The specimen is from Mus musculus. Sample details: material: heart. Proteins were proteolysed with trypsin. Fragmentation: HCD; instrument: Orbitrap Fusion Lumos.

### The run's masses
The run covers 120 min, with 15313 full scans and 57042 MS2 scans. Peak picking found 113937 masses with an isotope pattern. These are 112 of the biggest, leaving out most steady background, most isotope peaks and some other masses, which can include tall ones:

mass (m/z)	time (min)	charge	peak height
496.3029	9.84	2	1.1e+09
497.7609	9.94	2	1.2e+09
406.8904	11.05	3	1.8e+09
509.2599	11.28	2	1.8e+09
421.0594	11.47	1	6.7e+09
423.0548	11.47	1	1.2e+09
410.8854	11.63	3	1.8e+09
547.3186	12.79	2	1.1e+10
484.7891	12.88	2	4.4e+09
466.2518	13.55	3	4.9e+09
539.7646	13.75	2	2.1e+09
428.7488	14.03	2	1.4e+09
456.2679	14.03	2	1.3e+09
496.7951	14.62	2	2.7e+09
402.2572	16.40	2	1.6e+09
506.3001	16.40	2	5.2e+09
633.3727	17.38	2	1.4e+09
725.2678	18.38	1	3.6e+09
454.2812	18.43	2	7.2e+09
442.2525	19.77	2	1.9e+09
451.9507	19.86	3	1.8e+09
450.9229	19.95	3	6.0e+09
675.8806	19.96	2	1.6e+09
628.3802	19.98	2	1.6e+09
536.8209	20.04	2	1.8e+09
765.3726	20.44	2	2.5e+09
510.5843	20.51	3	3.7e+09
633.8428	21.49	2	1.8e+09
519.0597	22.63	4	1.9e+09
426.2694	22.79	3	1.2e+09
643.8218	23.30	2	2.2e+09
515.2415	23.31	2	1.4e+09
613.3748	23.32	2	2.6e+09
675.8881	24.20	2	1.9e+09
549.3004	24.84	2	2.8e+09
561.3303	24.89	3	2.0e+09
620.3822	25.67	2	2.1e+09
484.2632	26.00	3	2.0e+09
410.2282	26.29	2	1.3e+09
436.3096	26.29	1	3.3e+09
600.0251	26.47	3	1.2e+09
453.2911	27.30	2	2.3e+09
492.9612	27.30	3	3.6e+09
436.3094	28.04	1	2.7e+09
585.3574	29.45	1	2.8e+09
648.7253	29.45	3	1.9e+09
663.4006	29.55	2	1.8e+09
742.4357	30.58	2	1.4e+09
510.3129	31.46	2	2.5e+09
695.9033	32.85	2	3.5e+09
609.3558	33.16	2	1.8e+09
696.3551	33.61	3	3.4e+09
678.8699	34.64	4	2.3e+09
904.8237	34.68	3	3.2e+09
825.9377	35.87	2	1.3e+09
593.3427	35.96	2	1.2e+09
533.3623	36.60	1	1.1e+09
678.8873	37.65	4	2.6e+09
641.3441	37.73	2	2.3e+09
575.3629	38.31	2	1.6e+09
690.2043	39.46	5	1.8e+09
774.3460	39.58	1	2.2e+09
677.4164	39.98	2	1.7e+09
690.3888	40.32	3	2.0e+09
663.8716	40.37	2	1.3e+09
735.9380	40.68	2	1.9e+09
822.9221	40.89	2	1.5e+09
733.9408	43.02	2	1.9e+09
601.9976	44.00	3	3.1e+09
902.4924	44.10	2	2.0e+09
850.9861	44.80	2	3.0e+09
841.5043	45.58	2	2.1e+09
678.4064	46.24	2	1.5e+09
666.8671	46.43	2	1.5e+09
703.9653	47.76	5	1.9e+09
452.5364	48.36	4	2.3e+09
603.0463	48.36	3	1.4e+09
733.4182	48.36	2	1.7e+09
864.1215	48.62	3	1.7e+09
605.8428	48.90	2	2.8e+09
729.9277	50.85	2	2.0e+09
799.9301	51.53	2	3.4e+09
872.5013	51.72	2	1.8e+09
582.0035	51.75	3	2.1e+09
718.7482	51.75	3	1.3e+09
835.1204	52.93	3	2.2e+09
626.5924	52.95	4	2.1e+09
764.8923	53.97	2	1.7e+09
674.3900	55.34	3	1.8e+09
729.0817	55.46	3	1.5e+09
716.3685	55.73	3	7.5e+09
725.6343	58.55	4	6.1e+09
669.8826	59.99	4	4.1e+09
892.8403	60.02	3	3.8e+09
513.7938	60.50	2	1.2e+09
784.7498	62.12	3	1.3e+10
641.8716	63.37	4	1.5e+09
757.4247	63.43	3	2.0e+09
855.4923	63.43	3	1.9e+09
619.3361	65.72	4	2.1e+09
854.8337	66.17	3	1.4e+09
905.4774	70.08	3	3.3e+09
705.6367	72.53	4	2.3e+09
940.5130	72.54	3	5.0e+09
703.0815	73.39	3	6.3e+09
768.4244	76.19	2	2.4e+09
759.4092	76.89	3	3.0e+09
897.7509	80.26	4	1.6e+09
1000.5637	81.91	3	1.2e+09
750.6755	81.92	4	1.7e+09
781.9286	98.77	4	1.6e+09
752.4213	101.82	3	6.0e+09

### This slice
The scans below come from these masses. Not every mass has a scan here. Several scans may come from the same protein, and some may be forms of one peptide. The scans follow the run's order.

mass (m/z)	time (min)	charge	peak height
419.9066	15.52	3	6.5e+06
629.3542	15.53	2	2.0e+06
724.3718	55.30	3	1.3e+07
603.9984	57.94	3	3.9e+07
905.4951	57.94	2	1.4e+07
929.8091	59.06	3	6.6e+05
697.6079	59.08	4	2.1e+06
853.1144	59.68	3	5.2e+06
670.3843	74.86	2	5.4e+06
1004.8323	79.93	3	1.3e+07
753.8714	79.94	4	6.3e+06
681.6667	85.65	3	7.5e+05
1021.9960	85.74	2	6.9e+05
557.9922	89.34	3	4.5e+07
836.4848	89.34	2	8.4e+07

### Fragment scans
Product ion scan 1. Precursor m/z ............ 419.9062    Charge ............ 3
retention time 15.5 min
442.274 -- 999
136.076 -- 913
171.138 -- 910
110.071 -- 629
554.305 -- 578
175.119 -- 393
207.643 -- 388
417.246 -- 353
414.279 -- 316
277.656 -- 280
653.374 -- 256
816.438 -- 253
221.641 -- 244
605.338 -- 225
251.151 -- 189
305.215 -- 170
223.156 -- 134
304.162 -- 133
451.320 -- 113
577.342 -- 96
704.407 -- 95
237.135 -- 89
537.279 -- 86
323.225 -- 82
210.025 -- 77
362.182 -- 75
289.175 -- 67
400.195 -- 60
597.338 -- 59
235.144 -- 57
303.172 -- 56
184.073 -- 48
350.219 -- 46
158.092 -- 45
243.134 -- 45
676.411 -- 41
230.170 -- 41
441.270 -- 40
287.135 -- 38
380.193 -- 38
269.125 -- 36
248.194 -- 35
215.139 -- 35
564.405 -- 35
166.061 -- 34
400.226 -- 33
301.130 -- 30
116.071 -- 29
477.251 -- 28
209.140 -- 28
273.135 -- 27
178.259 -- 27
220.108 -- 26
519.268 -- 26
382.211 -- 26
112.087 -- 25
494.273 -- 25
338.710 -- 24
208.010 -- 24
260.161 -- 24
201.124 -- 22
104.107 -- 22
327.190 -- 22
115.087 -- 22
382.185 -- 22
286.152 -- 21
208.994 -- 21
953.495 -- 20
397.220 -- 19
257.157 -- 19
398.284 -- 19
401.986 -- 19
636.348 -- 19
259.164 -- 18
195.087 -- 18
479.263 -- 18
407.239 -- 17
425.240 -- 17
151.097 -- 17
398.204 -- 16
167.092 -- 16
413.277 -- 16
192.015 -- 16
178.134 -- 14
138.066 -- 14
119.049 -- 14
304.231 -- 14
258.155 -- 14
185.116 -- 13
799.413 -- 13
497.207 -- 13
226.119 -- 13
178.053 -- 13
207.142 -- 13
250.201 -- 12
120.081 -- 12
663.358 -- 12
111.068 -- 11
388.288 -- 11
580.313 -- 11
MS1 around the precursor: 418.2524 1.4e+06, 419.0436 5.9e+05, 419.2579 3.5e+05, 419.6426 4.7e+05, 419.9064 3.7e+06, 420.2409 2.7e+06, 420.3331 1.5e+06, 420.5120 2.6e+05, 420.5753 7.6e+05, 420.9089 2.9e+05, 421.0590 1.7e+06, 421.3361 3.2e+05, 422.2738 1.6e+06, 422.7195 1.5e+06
What each peak is: 442.27 b1 | 136.08 immonium Y | 110.07 immonium H | 554.31 y4 | 175.12 y1 | 417.25 y3 | 414.28 a1 | 277.66 y4^2+ | 653.37 y5 | 816.44 y6 | 221.64 b1^2+ | 605.34 b2 | 251.15 int(HL) | 305.22 tag ion | 223.16 int(HL-28) | 304.16 y2 | 577.34 a2 | 704.41 b3 | 237.14 int(VH) | 537.28 y4-17 | 362.18 int(HLE-18) | 303.17 b2^2+ | 350.22 int(VHL) | 158.09 y1-17 | 243.13 int(LE) | 676.41 a3 | 287.14 y2-17 | 380.19 int(HLE) | 215.14 int(LE-28) | 209.14 int(VH-28) | 112.09 immonium R-17 | 327.19 y5^2+ | 286.15 y2-18 | 636.35 y5-17 | 479.26 int(VHLE) | 799.41 y6-17
Sequence: (tmtpro)-HYVHLER
How sure: 99%
Close rivals: -

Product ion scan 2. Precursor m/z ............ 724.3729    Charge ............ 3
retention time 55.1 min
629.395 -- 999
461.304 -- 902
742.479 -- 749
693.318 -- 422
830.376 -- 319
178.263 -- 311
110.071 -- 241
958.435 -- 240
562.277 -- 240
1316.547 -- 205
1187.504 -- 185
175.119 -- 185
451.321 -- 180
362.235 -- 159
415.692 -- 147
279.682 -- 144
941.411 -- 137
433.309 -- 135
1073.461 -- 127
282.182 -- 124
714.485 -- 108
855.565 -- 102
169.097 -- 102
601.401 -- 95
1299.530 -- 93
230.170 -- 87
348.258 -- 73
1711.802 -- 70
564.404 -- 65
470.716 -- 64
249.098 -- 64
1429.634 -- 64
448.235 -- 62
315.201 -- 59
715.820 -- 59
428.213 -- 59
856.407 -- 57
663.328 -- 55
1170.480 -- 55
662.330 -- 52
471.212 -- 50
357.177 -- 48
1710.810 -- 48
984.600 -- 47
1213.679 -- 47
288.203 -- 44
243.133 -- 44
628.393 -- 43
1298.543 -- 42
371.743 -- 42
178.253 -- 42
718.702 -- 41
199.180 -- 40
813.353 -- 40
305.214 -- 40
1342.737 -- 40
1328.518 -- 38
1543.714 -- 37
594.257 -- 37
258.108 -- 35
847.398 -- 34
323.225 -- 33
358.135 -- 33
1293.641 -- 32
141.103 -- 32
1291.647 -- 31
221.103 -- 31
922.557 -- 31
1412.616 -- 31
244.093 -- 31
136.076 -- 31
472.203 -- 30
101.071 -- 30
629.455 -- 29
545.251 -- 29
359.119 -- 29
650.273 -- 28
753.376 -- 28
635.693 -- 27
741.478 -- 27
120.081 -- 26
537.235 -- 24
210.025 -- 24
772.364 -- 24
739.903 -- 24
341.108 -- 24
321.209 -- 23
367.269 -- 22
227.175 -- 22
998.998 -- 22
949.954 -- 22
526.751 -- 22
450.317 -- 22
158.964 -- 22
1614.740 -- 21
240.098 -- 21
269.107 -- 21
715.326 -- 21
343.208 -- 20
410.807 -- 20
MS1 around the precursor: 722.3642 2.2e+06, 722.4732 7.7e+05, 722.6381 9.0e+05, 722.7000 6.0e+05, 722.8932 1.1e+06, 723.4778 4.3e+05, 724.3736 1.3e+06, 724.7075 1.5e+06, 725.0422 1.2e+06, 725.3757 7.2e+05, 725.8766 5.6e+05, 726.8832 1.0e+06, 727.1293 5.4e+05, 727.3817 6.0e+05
What each peak is: 629.40 b4 | 461.30 b2 | 742.48 b5 | 693.32 y5 | 830.38 y6 | 110.07 immonium H | 958.44 y7 | 562.28 y4 | 1316.55 y10 | 1187.50 y9 | 175.12 y1 | 362.24 b1 | 415.69 y6^2+ | 941.41 y7-17 | 433.31 a2 | 1073.46 y8 | 282.18 int(PAL) | 714.49 a5 | 855.57 b6 | 169.10 int(PA) | 601.40 a4 | 1299.53 y10-17 | 1711.80 y14 M+1 | 1429.63 y11 | 448.24 y3 | 1170.48 y9-17 | 471.21 y7-17^2+ | 357.18 int(IEN) | 1710.81 y14 | 984.60 b7 | 1213.68 b9 | 288.20 y2 | 243.13 int(IE) | 1298.54 y10-18 | 718.70 parent-17^3+ | 199.18 int(LI-28) | 813.35 y6-17 | 305.21 tag ion | 594.26 y9^2+ | 847.40 y14-17^2+ | 358.14 int(NDQ) | 141.10 int(PA-28) | 1412.62 y11-17 | 244.09 int(EN) | 472.20 int(IEND) | 101.07 immonium Q | 545.25 y4-17 | 359.12 int(END) | 537.24 y8^2+ | 739.90 b11^2+ | 341.11 int(END-18) | 227.18 int(LI) | 999.00 b15^2+ | 269.11 int(HM) | 715.33 y11^2+
Sequence: (tmtpro)-GVPALIENDQHMNC(cam)IR
How sure: 99%
Close rivals: -

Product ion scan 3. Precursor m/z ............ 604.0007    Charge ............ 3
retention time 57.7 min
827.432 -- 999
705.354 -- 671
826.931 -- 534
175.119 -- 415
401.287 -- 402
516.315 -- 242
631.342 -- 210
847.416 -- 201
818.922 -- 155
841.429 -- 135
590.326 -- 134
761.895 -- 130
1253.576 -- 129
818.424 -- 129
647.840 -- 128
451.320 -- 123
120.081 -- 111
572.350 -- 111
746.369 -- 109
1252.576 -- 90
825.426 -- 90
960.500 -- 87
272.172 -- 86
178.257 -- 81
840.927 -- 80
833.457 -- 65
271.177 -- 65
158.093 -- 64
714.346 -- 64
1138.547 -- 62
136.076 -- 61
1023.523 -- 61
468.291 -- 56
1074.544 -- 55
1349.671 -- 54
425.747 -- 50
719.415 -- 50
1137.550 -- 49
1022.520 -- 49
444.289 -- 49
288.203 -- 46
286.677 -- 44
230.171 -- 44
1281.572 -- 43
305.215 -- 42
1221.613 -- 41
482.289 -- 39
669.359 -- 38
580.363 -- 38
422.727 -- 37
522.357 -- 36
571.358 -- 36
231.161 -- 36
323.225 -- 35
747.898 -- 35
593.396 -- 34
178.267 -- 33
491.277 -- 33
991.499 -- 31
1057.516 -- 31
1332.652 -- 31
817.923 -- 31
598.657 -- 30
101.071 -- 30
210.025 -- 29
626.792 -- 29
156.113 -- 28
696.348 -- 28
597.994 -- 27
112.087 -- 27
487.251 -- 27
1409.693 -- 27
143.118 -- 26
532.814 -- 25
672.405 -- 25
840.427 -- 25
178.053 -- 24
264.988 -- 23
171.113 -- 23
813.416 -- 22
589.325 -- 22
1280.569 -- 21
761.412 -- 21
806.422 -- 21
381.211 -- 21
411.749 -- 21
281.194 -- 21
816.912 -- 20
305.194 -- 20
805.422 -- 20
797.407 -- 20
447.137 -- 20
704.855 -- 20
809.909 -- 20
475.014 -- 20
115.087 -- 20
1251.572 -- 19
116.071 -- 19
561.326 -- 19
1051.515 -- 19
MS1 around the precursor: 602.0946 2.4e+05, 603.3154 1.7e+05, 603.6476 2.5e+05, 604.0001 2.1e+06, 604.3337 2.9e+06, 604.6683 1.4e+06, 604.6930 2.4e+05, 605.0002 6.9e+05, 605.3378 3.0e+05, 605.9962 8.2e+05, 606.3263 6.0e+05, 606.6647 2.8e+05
What each peak is: 705.35 b9^2+ | 175.12 y1 | 401.29 y3 | 516.32 y4 | 631.34 y5 | 847.42 y7 | 590.33 b7^2+ | 761.90 b10^2+ | 647.84 b8^2+ | 120.08 immonium F | 572.35 b2-17 | 746.37 y6 | 960.50 y8 | 833.46 b4-17 | 271.18 y2-17 | 158.09 y1-17 | 1074.54 y9 | 1349.67 y11 | 425.75 b4^2+ | 719.42 b3-17 | 288.20 y2 | 286.68 b2-17^2+ | 305.22 tag ion | 1221.61 y10 | 482.29 b5^2+ | 231.16 b1^2+ | 1057.52 y9-17 | 1332.65 y11-17 | 101.07 immonium Q | 696.35 b9-18^2+ | 597.99 parent-18^3+ | 112.09 immonium R-17 | 1409.69 b9 | 532.81 b6^2+ | 447.14 int(TDDD)
Sequence: (tmtpro)-RQFNLTDDDLLR
How sure: 99%
Close rivals: -

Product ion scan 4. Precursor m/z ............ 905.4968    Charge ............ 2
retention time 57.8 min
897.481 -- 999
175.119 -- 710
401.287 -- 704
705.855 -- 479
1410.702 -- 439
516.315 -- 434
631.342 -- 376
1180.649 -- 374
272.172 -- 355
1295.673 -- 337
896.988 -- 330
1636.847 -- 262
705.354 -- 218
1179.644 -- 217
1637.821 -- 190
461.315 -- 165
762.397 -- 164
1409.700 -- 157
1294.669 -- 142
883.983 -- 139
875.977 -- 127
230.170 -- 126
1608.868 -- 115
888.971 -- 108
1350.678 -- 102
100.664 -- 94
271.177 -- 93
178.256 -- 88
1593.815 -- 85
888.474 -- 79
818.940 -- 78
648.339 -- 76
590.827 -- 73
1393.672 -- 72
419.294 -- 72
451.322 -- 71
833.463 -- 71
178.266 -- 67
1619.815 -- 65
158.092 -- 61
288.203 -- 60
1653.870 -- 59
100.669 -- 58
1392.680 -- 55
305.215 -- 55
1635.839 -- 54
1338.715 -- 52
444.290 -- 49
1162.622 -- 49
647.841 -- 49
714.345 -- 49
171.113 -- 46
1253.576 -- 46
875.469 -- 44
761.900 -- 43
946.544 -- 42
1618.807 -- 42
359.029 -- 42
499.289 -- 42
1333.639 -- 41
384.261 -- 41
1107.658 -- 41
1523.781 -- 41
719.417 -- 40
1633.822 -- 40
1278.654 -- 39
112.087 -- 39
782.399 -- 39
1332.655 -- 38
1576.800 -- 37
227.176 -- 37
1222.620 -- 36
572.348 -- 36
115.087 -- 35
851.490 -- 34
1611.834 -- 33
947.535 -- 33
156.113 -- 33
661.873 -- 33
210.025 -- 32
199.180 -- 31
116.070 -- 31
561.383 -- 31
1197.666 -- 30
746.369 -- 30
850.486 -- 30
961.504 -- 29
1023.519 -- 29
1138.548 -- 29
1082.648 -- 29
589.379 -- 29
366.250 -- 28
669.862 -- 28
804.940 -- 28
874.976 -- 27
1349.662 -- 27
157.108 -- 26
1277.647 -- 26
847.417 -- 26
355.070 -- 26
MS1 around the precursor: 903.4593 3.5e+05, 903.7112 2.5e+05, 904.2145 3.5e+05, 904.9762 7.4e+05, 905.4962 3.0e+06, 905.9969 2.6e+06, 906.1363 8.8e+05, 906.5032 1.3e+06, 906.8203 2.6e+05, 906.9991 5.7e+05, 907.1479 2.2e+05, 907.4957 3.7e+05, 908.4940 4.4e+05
Same neutral mass as scan 3, in a different charge state and at about the same time. Shared peaks include scan 3's y1, y2, y3, y4, y5, y6, y7 and y11.
What each peak is: 175.12 y1 | 401.29 y3 | 516.32 y4 | 631.34 y5 | 896.99 parent-17^2+ | 705.35 b9^2+ | 1179.64 b7 | 461.32 b1 | 1409.70 b9 | 1294.67 b8 | 271.18 y2-17 | 648.34 b8^2+ M+1 | 1393.67 b9-17 M+1 | 833.46 b4-17 | 158.09 y1-17 | 288.20 y2 | 1392.68 b9-17 | 305.22 tag ion | 1162.62 b7-17 | 647.84 b8^2+ | 761.90 b10^2+ | 946.54 b5-17 | 499.29 y4-17 | 384.26 y3-17 | 719.42 b3-17 | 1278.65 b8-17 M+1 | 112.09 immonium R-17 | 1332.66 y11-17 | 572.35 b2-17 | 561.38 a2 | 746.37 y6 | 850.49 b4 | 589.38 b2 | 1349.66 y11 | 157.11 y1-18 | 1277.65 b8-17 | 847.42 y7
Sequence: (tmtpro)-RQFNLTDDDLLR
How sure: 99%
Close rivals: -

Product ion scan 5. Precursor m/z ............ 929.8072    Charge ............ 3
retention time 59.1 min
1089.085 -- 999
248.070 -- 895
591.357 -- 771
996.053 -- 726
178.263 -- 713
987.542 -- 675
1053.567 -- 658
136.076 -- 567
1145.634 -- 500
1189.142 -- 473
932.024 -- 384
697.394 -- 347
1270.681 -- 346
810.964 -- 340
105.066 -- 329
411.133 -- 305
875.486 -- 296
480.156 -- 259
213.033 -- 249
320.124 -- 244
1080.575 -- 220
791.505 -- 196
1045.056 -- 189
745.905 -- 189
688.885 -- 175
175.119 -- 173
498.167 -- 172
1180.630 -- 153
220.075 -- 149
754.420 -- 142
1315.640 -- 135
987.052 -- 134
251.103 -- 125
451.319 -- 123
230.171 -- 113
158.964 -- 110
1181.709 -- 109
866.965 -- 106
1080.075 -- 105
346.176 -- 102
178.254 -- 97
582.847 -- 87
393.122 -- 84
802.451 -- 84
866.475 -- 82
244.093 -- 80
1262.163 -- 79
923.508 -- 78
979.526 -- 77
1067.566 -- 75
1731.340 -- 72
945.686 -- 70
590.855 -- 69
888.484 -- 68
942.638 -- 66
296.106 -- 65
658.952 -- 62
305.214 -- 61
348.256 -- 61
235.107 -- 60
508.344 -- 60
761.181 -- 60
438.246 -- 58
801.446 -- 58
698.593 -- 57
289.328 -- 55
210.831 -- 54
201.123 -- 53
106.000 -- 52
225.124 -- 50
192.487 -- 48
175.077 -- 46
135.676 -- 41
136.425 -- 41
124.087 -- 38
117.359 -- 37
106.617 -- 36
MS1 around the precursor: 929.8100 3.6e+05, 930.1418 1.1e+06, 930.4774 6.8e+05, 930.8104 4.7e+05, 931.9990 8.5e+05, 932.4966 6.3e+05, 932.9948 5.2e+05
What each peak is: 1089.09 y16^2+ | 248.07 b2 | 591.36 y7^2+ | 996.05 y14^2+ | 987.54 y14-17^2+ | 1053.57 y15^2+ | 136.08 immonium Y | 1145.63 y17^2+ | 1189.14 y18^2+ | 932.02 y13^2+ | 697.39 y9^2+ | 1270.68 y19^2+ | 810.96 y11^2+ | 411.13 b3 | 875.49 y12^2+ | 480.16 b4-18 | 1080.58 y16-17^2+ | 791.51 y4 | 1045.06 y15-17^2+ | 745.91 y10-17^2+ | 688.89 y9-17^2+ | 175.12 y1 | 498.17 b4 | 1180.63 y18-17^2+ | 220.08 a2 | 754.42 y10^2+ | 987.05 y14-18^2+ | 251.10 int(YS) | 1181.71 y7 | 866.97 y12-17^2+ | 1080.08 y16-18^2+ | 582.85 y7-17^2+ | 393.12 b3-18 | 802.45 y11-17^2+ | 866.48 y12-18^2+ | 244.09 int(DQ) | 1262.16 y19-17^2+ | 923.51 y13-17^2+ | 305.21 tag ion | 235.11 int(FS) | 201.12 int(SL)
Sequence: SC(cam)YSLADQLELNPDFSRPSK(tmtpro)R
How sure: 99%
Close rivals: -

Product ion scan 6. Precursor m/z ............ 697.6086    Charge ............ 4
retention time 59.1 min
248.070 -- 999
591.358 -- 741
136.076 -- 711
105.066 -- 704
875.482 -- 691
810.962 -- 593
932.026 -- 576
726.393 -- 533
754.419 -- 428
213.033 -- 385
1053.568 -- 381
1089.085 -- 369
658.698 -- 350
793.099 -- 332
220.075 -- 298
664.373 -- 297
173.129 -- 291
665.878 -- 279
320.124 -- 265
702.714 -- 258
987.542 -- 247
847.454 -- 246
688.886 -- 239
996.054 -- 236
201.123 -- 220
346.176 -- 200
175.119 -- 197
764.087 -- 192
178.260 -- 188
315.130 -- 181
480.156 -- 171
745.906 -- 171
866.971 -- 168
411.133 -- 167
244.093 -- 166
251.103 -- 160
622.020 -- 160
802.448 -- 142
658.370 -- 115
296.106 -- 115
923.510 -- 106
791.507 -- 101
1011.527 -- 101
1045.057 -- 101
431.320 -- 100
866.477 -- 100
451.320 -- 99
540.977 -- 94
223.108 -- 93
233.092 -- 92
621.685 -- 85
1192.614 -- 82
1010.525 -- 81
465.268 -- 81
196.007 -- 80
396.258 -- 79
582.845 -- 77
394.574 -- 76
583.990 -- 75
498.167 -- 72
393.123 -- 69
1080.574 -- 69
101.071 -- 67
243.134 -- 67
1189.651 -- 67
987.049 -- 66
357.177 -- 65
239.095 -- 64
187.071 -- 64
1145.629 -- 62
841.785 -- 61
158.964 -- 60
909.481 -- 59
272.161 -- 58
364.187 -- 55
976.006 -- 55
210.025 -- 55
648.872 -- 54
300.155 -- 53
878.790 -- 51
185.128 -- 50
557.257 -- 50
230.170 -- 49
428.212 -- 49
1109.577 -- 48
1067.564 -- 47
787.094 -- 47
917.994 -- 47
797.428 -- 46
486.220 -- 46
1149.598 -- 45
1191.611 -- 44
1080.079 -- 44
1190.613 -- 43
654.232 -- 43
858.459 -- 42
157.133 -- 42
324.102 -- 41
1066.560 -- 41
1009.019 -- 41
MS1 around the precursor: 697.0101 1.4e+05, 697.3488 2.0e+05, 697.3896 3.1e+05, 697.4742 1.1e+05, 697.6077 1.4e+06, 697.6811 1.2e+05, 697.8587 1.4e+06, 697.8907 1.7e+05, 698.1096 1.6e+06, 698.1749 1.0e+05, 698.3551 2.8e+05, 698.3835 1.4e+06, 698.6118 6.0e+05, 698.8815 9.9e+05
Same neutral mass as scan 5, at another charge and at about the same time. The peaks in common include scan 5's y10^2+, y11^2+, y12^2+, y13^2+, y14^2+, y15^2+, y16^2+ and y17^2+.
What each peak is: 248.07 b2 | 591.36 y7^2+ | 136.08 immonium Y | 875.48 y12^2+ | 810.96 y11^2+ | 932.03 y13^2+ | 726.39 y16^3+ | 754.42 y10^2+ | 1053.57 y15^2+ | 1089.09 y16^2+ | 793.10 y18^3+ | 220.08 a2 | 664.37 y14^3+ | 173.13 int(SL-28) | 702.71 y15^3+ | 987.54 y14-17^2+ | 847.45 y19^3+ | 688.89 y9-17^2+ | 996.05 y14^2+ | 201.12 int(SL) | 346.18 int(YSL-18) | 175.12 y1 | 764.09 y17^3+ | 315.13 int(ADQ) | 480.16 b4-18 | 745.91 y10-17^2+ | 866.97 y12-17^2+ | 411.13 b3 | 244.09 int(DQ) | 251.10 int(YS) | 622.02 y13^3+ M+1 | 802.45 y11-17^2+ | 296.11 int(C(cam)Y-28) | 923.51 y13-17^2+ | 791.51 y4 | 1045.06 y15-17^2+ | 866.48 y12-18^2+ | 540.98 y11^3+ | 223.11 int(YS-28) | 233.09 int(YS-18) | 621.69 y13^3+ | 465.27 y9^3+ | 396.26 y4^2+ | 582.85 y7-17^2+ | 394.57 y7^3+ | 583.99 y12^3+ | 498.17 b4 | 393.12 b3-18 | 1080.57 y16-17^2+ | 101.07 immonium Q | 243.13 int(LE) | 987.05 y14-18^2+ | 357.18 int(DQL) | 187.07 int(AD) | 1145.63 y17^2+ | 272.16 int(SLA) | 364.19 int(YSL) | 648.87 y8^2+ | 300.16 int(LAD) | 185.13 int(LA) | 428.21 int(LADQ) | 486.22 int(DQLE) | 1080.08 y16-18^2+ | 157.13 int(LA-28) | 324.10 int(C(cam)Y)
Sequence: SC(cam)YSLADQLELNPDFSRPSK(tmtpro)R
How sure: 99%
Close rivals: -

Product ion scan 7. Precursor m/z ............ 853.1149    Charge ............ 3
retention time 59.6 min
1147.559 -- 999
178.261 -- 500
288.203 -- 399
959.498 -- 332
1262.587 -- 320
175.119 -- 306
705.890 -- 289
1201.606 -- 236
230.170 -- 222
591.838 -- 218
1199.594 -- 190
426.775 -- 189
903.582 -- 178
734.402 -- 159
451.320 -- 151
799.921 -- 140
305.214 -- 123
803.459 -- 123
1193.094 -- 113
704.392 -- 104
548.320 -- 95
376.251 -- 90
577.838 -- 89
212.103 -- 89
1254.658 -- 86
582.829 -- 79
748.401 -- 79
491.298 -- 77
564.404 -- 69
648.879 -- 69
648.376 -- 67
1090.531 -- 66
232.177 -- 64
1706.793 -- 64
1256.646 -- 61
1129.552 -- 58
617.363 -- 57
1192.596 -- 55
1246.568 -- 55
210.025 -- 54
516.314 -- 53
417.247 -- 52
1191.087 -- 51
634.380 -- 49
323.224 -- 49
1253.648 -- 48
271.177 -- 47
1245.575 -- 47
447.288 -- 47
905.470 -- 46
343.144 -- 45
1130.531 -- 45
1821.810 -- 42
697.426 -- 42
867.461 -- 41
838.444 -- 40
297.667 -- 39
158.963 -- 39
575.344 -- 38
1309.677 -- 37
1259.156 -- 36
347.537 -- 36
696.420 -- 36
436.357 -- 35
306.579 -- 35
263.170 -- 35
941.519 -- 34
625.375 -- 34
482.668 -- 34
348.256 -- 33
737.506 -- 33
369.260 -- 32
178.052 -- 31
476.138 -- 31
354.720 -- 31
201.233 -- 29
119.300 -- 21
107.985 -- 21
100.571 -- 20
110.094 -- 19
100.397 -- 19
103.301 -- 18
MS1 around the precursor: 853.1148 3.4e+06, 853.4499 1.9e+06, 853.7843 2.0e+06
What each peak is: 1147.56 y10 | 288.20 y2 | 959.50 y8 | 1262.59 y11 | 175.12 y1 | 705.89 b7^2+ | 591.84 b5^2+ | 426.78 b2^2+ | 734.40 b8^2+ | 799.92 b9^2+ | 305.21 tag ion | 548.32 b4^2+ | 212.10 int(PN) | 582.83 b5-18^2+ | 748.40 y6 | 491.30 b3^2+ | 648.88 b6^2+ M+1 | 648.38 b6^2+ | 1090.53 y9 | 1129.55 y10-18 | 617.36 y5 | 516.31 y4 | 417.25 y3 | 271.18 y2-17 | 905.47 b11^2+ | 343.14 int(MPN) | 1130.53 y10-17 | 369.26 b1^2+
Sequence: (tmtpro)-K(tmtpro)DENSIN(deam)GMPNMTVELR
How sure: 99%
Close rivals: -

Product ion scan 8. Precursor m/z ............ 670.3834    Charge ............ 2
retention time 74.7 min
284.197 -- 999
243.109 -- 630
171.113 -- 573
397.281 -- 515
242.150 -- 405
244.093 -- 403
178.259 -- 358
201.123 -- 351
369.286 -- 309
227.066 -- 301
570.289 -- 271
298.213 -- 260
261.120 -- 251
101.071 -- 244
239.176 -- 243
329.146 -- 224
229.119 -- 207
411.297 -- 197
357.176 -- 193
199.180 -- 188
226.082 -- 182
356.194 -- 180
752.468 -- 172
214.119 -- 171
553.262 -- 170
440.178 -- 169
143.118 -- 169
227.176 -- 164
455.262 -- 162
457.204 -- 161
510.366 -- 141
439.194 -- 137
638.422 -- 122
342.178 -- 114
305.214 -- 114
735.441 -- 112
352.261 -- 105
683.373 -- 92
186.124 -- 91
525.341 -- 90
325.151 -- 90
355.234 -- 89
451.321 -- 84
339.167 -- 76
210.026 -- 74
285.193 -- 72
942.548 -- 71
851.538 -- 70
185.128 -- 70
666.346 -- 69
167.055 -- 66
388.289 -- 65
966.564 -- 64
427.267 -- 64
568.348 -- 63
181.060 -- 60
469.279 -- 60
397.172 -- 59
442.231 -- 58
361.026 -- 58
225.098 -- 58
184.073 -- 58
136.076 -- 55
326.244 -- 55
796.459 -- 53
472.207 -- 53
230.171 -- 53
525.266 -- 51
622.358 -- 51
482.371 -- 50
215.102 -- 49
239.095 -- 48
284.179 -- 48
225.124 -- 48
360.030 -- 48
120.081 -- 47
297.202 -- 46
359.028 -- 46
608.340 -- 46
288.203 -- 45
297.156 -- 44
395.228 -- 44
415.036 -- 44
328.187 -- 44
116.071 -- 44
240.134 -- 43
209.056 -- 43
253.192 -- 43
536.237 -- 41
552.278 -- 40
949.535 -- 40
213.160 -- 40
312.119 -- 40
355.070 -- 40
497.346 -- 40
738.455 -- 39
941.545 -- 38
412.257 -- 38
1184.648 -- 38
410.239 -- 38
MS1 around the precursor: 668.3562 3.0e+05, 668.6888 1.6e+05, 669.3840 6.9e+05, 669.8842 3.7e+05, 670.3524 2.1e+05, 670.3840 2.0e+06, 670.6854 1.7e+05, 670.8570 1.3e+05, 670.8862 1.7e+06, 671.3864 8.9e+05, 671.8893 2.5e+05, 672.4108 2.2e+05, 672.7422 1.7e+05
What each peak is: 284.20 b3 | 243.11 y2-18 | 171.11 b2 | 397.28 b4 | 244.09 y2-17 | 369.29 a4 | 570.29 y5-18 | 298.21 int(ALI) | 261.12 y2 | 101.07 immonium Q | 329.15 int(NVD) | 411.30 int(ALIL) | 357.18 y3-17 | 356.19 y3-18 | 752.47 b7 | 143.12 a2 | 455.26 int(LQNV) | 457.20 int(QNVD) | 510.37 b5 | 638.42 b6 | 342.18 int(QNV) | 735.44 b7-17 | 355.23 int(ILQ) | 851.54 b8 | 966.56 b9 | 469.28 int(ILQN) | 442.23 int(NVDL) | 472.21 y4-17 | 482.37 a5 | 328.19 int(VDL) | 949.54 b9-17
Sequence: VALILQNVDLQN
How sure: 99%
Close rivals: -

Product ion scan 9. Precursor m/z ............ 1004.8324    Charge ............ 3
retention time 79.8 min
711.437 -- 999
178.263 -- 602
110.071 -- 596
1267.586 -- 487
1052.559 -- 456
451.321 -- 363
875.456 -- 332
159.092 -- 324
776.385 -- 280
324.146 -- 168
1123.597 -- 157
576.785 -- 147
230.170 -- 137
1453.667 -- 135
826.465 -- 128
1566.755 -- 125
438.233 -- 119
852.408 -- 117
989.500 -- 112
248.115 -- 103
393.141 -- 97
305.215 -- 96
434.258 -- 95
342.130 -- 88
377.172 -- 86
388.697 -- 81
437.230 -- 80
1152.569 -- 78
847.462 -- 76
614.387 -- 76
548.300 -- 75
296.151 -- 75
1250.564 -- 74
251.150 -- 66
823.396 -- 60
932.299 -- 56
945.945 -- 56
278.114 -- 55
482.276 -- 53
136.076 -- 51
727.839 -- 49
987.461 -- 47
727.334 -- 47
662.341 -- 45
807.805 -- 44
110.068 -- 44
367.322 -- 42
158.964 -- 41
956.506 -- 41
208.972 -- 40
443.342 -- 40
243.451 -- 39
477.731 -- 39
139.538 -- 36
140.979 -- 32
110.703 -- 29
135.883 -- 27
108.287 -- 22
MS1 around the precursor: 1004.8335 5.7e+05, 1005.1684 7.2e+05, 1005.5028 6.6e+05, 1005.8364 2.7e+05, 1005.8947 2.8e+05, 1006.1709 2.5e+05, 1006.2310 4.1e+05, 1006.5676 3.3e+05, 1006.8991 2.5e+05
What each peak is: 711.44 y3 | 110.07 immonium H | 1267.59 b8 | 1052.56 y6 | 451.32 y1 | 875.46 b5 | 159.09 immonium W | 776.39 b4 | 324.15 int(HW) | 1123.60 y7 | 1453.67 b9 | 826.47 y4 | 1566.76 b10 | 852.41 b11^2+ | 989.50 b6 | 393.14 int(NYD) | 305.22 tag ion | 434.26 b1 | 342.13 int(PED) | 437.23 int(WIH) | 1152.57 b7 | 847.46 a5 | 614.39 y2 | 548.30 b2 | 296.15 int(HW-28) | 1250.56 b8-17 | 251.15 int(IH) | 278.11 int(NY) | 136.08 immonium Y | 662.34 b3
Sequence: (tmtpro)-ENNNVNYDWIHWAPEDPYK(tmtpro)
How sure: 99%
Close rivals: -

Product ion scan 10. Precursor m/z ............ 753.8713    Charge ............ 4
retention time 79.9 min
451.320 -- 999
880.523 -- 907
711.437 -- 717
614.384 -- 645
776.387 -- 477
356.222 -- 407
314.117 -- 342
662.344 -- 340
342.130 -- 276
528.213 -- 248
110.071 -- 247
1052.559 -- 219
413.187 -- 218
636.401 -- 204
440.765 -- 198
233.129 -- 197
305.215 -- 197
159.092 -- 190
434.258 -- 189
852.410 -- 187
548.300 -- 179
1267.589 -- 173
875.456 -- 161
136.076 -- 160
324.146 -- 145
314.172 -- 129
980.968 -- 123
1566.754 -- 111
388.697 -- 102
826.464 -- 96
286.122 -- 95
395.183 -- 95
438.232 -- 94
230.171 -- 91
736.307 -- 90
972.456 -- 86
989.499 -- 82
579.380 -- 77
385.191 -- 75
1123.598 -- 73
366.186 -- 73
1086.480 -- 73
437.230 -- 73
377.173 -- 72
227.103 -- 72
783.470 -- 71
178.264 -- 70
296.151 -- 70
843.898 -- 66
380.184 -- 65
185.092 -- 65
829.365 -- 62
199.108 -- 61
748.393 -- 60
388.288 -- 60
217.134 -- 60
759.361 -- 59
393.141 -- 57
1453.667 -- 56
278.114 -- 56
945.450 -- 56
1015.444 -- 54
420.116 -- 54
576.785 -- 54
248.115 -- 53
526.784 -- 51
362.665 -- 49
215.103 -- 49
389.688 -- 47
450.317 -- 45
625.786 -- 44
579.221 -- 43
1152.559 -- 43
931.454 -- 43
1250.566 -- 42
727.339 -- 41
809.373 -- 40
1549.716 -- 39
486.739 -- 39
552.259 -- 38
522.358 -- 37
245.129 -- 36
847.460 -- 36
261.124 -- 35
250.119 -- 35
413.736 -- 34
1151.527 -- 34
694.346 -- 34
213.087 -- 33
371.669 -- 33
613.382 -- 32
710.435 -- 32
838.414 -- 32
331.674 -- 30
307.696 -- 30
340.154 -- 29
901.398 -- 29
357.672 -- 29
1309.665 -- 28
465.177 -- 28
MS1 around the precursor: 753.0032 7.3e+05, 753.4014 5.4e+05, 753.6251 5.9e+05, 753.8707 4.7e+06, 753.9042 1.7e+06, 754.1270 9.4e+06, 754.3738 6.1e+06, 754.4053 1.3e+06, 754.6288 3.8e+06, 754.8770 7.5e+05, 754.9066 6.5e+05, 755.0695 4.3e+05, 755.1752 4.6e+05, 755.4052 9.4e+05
Same neutral mass as scan 9, at another charge and at about the same time. Recurring here: scan 9's b10, b11^2+, y1, y2, y3, y4, y6 and y7.
What each peak is: 451.32 y1 | 711.44 y3 | 614.38 y2 | 776.39 b4 | 356.22 y3^2+ | 662.34 b3 | 342.13 int(PED) | 110.07 immonium H | 1052.56 y6 | 233.13 int(PY-28) | 305.22 tag ion | 159.09 immonium W | 434.26 b1 | 852.41 b11^2+ | 548.30 b2 | 1267.59 b8 | 875.46 b5 | 136.08 immonium Y | 324.15 int(HW) | 980.97 b13^2+ | 1566.75 b10 | 826.46 y4 | 395.18 int(HWA) | 989.50 b6 | 1123.60 y7 | 437.23 int(WIH) | 227.10 int(PE) | 296.15 int(HW-28) | 843.90 b11-17^2+ | 185.09 int(DP-28) | 199.11 int(PE-28) | 748.39 a4 | 759.36 b4-17 | 393.14 int(NYD) | 1453.67 b9 | 278.11 int(NY) | 945.45 b12^2+ | 526.78 y6^2+ | 579.22 int(NYDW) | 1152.56 b7 | 1250.57 b8-17 | 1549.72 b10-17 | 552.26 int(DWIH) | 847.46 a5 | 261.12 int(PY) | 250.12 int(NY-28) | 413.74 y4^2+ | 1151.53 b16^2+ | 213.09 int(DP) | 307.70 y2^2+ | 465.18 int(YDW)
Sequence: (tmtpro)-ENNNVNYDWIHWAPEDPYK(tmtpro)
How sure: 90%
Close rivals: -

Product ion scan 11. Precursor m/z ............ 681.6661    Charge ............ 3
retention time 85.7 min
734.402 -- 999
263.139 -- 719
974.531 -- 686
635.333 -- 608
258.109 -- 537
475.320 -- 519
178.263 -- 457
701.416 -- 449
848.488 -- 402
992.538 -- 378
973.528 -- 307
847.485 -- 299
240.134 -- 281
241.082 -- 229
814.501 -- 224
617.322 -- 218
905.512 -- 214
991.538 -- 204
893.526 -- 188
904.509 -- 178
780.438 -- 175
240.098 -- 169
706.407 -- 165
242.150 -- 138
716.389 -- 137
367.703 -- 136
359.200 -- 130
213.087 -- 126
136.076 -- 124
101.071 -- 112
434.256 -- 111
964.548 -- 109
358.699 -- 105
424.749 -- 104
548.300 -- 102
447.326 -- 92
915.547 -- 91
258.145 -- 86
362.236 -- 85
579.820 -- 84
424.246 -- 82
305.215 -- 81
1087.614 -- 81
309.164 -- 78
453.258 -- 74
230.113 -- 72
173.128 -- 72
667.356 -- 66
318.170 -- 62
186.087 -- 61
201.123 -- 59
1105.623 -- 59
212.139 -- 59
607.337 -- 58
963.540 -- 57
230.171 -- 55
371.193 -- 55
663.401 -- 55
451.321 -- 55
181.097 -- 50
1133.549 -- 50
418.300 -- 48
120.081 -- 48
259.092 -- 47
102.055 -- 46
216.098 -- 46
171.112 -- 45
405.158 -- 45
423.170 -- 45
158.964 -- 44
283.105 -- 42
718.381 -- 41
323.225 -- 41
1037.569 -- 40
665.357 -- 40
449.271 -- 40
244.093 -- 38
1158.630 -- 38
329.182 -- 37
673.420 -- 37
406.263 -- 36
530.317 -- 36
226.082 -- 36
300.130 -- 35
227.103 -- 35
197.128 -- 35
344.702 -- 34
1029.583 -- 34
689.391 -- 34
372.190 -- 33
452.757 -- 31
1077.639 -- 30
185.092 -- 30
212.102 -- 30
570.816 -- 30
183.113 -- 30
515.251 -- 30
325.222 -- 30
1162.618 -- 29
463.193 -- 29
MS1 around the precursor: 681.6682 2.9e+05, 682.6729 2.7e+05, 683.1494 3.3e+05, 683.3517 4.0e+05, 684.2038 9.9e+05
What each peak is: 263.14 y2 | 475.32 b2 | 701.42 b4 | 814.50 b5 | 136.08 immonium Y | 101.07 immonium Q | 447.33 a2 | 915.55 b6 | 362.24 b1 | 305.22 tag ion | 120.08 immonium F | 102.06 immonium E | 405.16 y3-18 | 423.17 y3 | 1158.63 b8 | 673.42 a4 | 1029.58 b7
Sequence: (tmtpro)-GLPELTNENGQYC(cam)PF
How sure: 99%
Close rivals: -

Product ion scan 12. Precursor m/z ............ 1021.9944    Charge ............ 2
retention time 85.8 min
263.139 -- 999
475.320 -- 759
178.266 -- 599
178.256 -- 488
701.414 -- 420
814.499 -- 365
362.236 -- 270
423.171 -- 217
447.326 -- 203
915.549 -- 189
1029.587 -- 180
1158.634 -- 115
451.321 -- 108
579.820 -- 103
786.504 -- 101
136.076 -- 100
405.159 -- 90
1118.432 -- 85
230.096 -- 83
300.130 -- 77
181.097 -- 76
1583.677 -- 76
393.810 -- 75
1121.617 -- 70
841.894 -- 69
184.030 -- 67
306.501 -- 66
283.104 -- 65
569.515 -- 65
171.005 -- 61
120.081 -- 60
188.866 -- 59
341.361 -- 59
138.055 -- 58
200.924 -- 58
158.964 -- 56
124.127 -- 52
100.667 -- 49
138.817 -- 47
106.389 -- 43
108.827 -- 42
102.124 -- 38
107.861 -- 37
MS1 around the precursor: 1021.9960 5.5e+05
Same neutral mass as scan 11, at another charge and at about the same time. Shared peaks include that scan's b2, b4, b5, b6, b7, b8, y2 and y3.
What each peak is: 263.14 y2 | 475.32 b2 | 701.41 b4 | 814.50 b5 | 362.24 b1 | 423.17 y3 | 447.33 a2 | 915.55 b6 | 1029.59 b7 | 1158.63 b8 | 786.50 a5 | 136.08 immonium Y | 405.16 y3-18 | 300.13 int(NGQ) | 120.08 immonium F
Sequence: (tmtpro)-GLPELTNENGQYC(cam)PF
How sure: 99%
Close rivals: -

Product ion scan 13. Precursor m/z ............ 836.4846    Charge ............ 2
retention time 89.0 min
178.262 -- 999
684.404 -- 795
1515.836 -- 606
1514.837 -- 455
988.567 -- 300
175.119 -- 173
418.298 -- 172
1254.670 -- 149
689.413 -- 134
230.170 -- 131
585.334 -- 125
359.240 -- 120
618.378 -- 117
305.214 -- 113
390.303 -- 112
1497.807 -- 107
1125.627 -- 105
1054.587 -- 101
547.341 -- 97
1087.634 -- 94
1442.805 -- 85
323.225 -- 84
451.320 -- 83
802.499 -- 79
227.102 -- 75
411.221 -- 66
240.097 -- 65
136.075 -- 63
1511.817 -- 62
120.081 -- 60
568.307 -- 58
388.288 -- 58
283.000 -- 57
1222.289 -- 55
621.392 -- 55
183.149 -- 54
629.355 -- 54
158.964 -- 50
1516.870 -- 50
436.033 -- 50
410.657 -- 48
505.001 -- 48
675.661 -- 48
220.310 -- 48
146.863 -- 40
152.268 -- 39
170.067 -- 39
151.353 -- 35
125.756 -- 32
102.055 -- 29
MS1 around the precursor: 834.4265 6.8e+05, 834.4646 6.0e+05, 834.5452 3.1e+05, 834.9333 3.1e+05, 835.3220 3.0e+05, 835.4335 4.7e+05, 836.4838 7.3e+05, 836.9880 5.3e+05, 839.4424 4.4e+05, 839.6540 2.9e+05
What each peak is: 684.40 y6 | 988.57 b7 | 175.12 y1 | 418.30 b1 | 1254.67 y12 | 689.41 b4 | 585.33 y5 | 359.24 y3 | 618.38 b3 | 305.21 tag ion | 390.30 a1 | 1125.63 y11 | 1054.59 y10 | 547.34 b2 | 1087.63 b8 | 802.50 b5 | 227.10 int(PE) | 411.22 int(PELA) | 568.31 y5-17 | 102.06 immonium E
Sequence: (tmtpro)-LEAALADVPELAR
How sure: 99%
Close rivals: -

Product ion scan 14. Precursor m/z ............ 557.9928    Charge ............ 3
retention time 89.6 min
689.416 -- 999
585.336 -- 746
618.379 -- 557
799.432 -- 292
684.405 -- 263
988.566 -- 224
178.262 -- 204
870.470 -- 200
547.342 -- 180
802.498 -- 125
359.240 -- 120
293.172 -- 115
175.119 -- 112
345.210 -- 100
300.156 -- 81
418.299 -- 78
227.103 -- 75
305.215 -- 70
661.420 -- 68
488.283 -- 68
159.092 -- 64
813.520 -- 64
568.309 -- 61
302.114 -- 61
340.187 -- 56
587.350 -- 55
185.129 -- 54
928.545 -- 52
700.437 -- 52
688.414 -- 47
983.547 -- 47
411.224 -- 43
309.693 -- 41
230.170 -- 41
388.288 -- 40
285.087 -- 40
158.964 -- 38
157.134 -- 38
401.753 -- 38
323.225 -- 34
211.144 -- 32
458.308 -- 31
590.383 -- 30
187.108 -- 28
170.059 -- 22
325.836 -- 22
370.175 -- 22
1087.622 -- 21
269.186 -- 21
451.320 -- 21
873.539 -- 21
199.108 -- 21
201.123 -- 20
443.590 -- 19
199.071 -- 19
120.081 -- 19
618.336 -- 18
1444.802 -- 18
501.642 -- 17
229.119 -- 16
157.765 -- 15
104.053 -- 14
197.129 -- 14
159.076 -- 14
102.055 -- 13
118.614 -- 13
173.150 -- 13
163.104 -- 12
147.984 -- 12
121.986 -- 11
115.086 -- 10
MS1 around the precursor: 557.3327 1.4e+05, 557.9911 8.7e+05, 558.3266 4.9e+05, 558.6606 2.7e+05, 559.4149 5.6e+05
Same neutral mass as scan 13, at another charge. Shared peaks include scan 13's b3, b4, b5, b7, y1, y3, y5 and y6.
What each peak is: 689.42 b4 | 585.34 y5 | 618.38 b3 | 799.43 y7 | 684.41 y6 | 988.57 b7 | 870.47 y8 | 547.34 b2 | 802.50 b5 | 359.24 y3 | 293.17 y5^2+ | 175.12 y1 | 300.16 int(LAD) | 418.30 b1 | 227.10 int(PE) | 305.22 tag ion | 661.42 a4 | 488.28 y4 | 568.31 y5-17 | 340.19 int(PEL) | 185.13 int(AL) | 983.55 y9 | 411.22 int(PELA) | 157.13 int(AL-28) | 590.38 a3 | 873.54 b6 | 199.11 int(PE-28) | 197.13 int(VP) | 102.06 immonium E
Sequence: (tmtpro)-LEAALADVPELAR
How sure: 99%
Close rivals: -

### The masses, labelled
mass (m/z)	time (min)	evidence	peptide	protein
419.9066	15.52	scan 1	(tmtpro)-HYVHLER	Agl
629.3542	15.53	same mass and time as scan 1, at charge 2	(tmtpro)-HYVHLER	Agl
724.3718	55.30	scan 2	(tmtpro)-GVPALIENDQHMNC(cam)IR	Agl
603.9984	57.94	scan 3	(tmtpro)-RQFNLTDDDLLR	Gbe1
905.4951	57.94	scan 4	(tmtpro)-RQFNLTDDDLLR	Gbe1
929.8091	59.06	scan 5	SC(cam)YSLADQLELNPDFSRPSK(tmtpro)R	Agl
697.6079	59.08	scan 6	SC(cam)YSLADQLELNPDFSRPSK(tmtpro)R	Agl
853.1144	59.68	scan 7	(tmtpro)-K(tmtpro)DENSIN(deam)GMPNMTVELR	Agl
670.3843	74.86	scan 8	VALILQNVDLQN	Gbe1
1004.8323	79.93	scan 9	(tmtpro)-ENNNVNYDWIHWAPEDPYK(tmtpro)	Gbe1
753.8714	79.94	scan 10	(tmtpro)-ENNNVNYDWIHWAPEDPYK(tmtpro)	Gbe1
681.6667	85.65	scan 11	(tmtpro)-GLPELTNENGQYC(cam)PF	Agl
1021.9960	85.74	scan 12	(tmtpro)-GLPELTNENGQYC(cam)PF	Agl
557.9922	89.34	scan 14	(tmtpro)-LEAALADVPELAR	Gbe1
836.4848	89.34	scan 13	(tmtpro)-LEAALADVPELAR	Gbe1

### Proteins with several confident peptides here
- Scans 1, 2, 5, 6, 7, 11 and 12: 5 peptides of Glycogen debranching enzyme (Agl, F8VPN4). These scans cover residues 171-191, 270-285, 791-807, 1488-1494 and 1499-1513 of its 1532 residues.
- Scans 3, 4, 8, 9, 10, 13 and 14: 4 peptides of 1,4-alpha-glucan-branching enzyme (Gbe1, Q9D6Y9). These scans cover residues 18-30, 167-185, 565-576 and 691-702 of its 702 residues.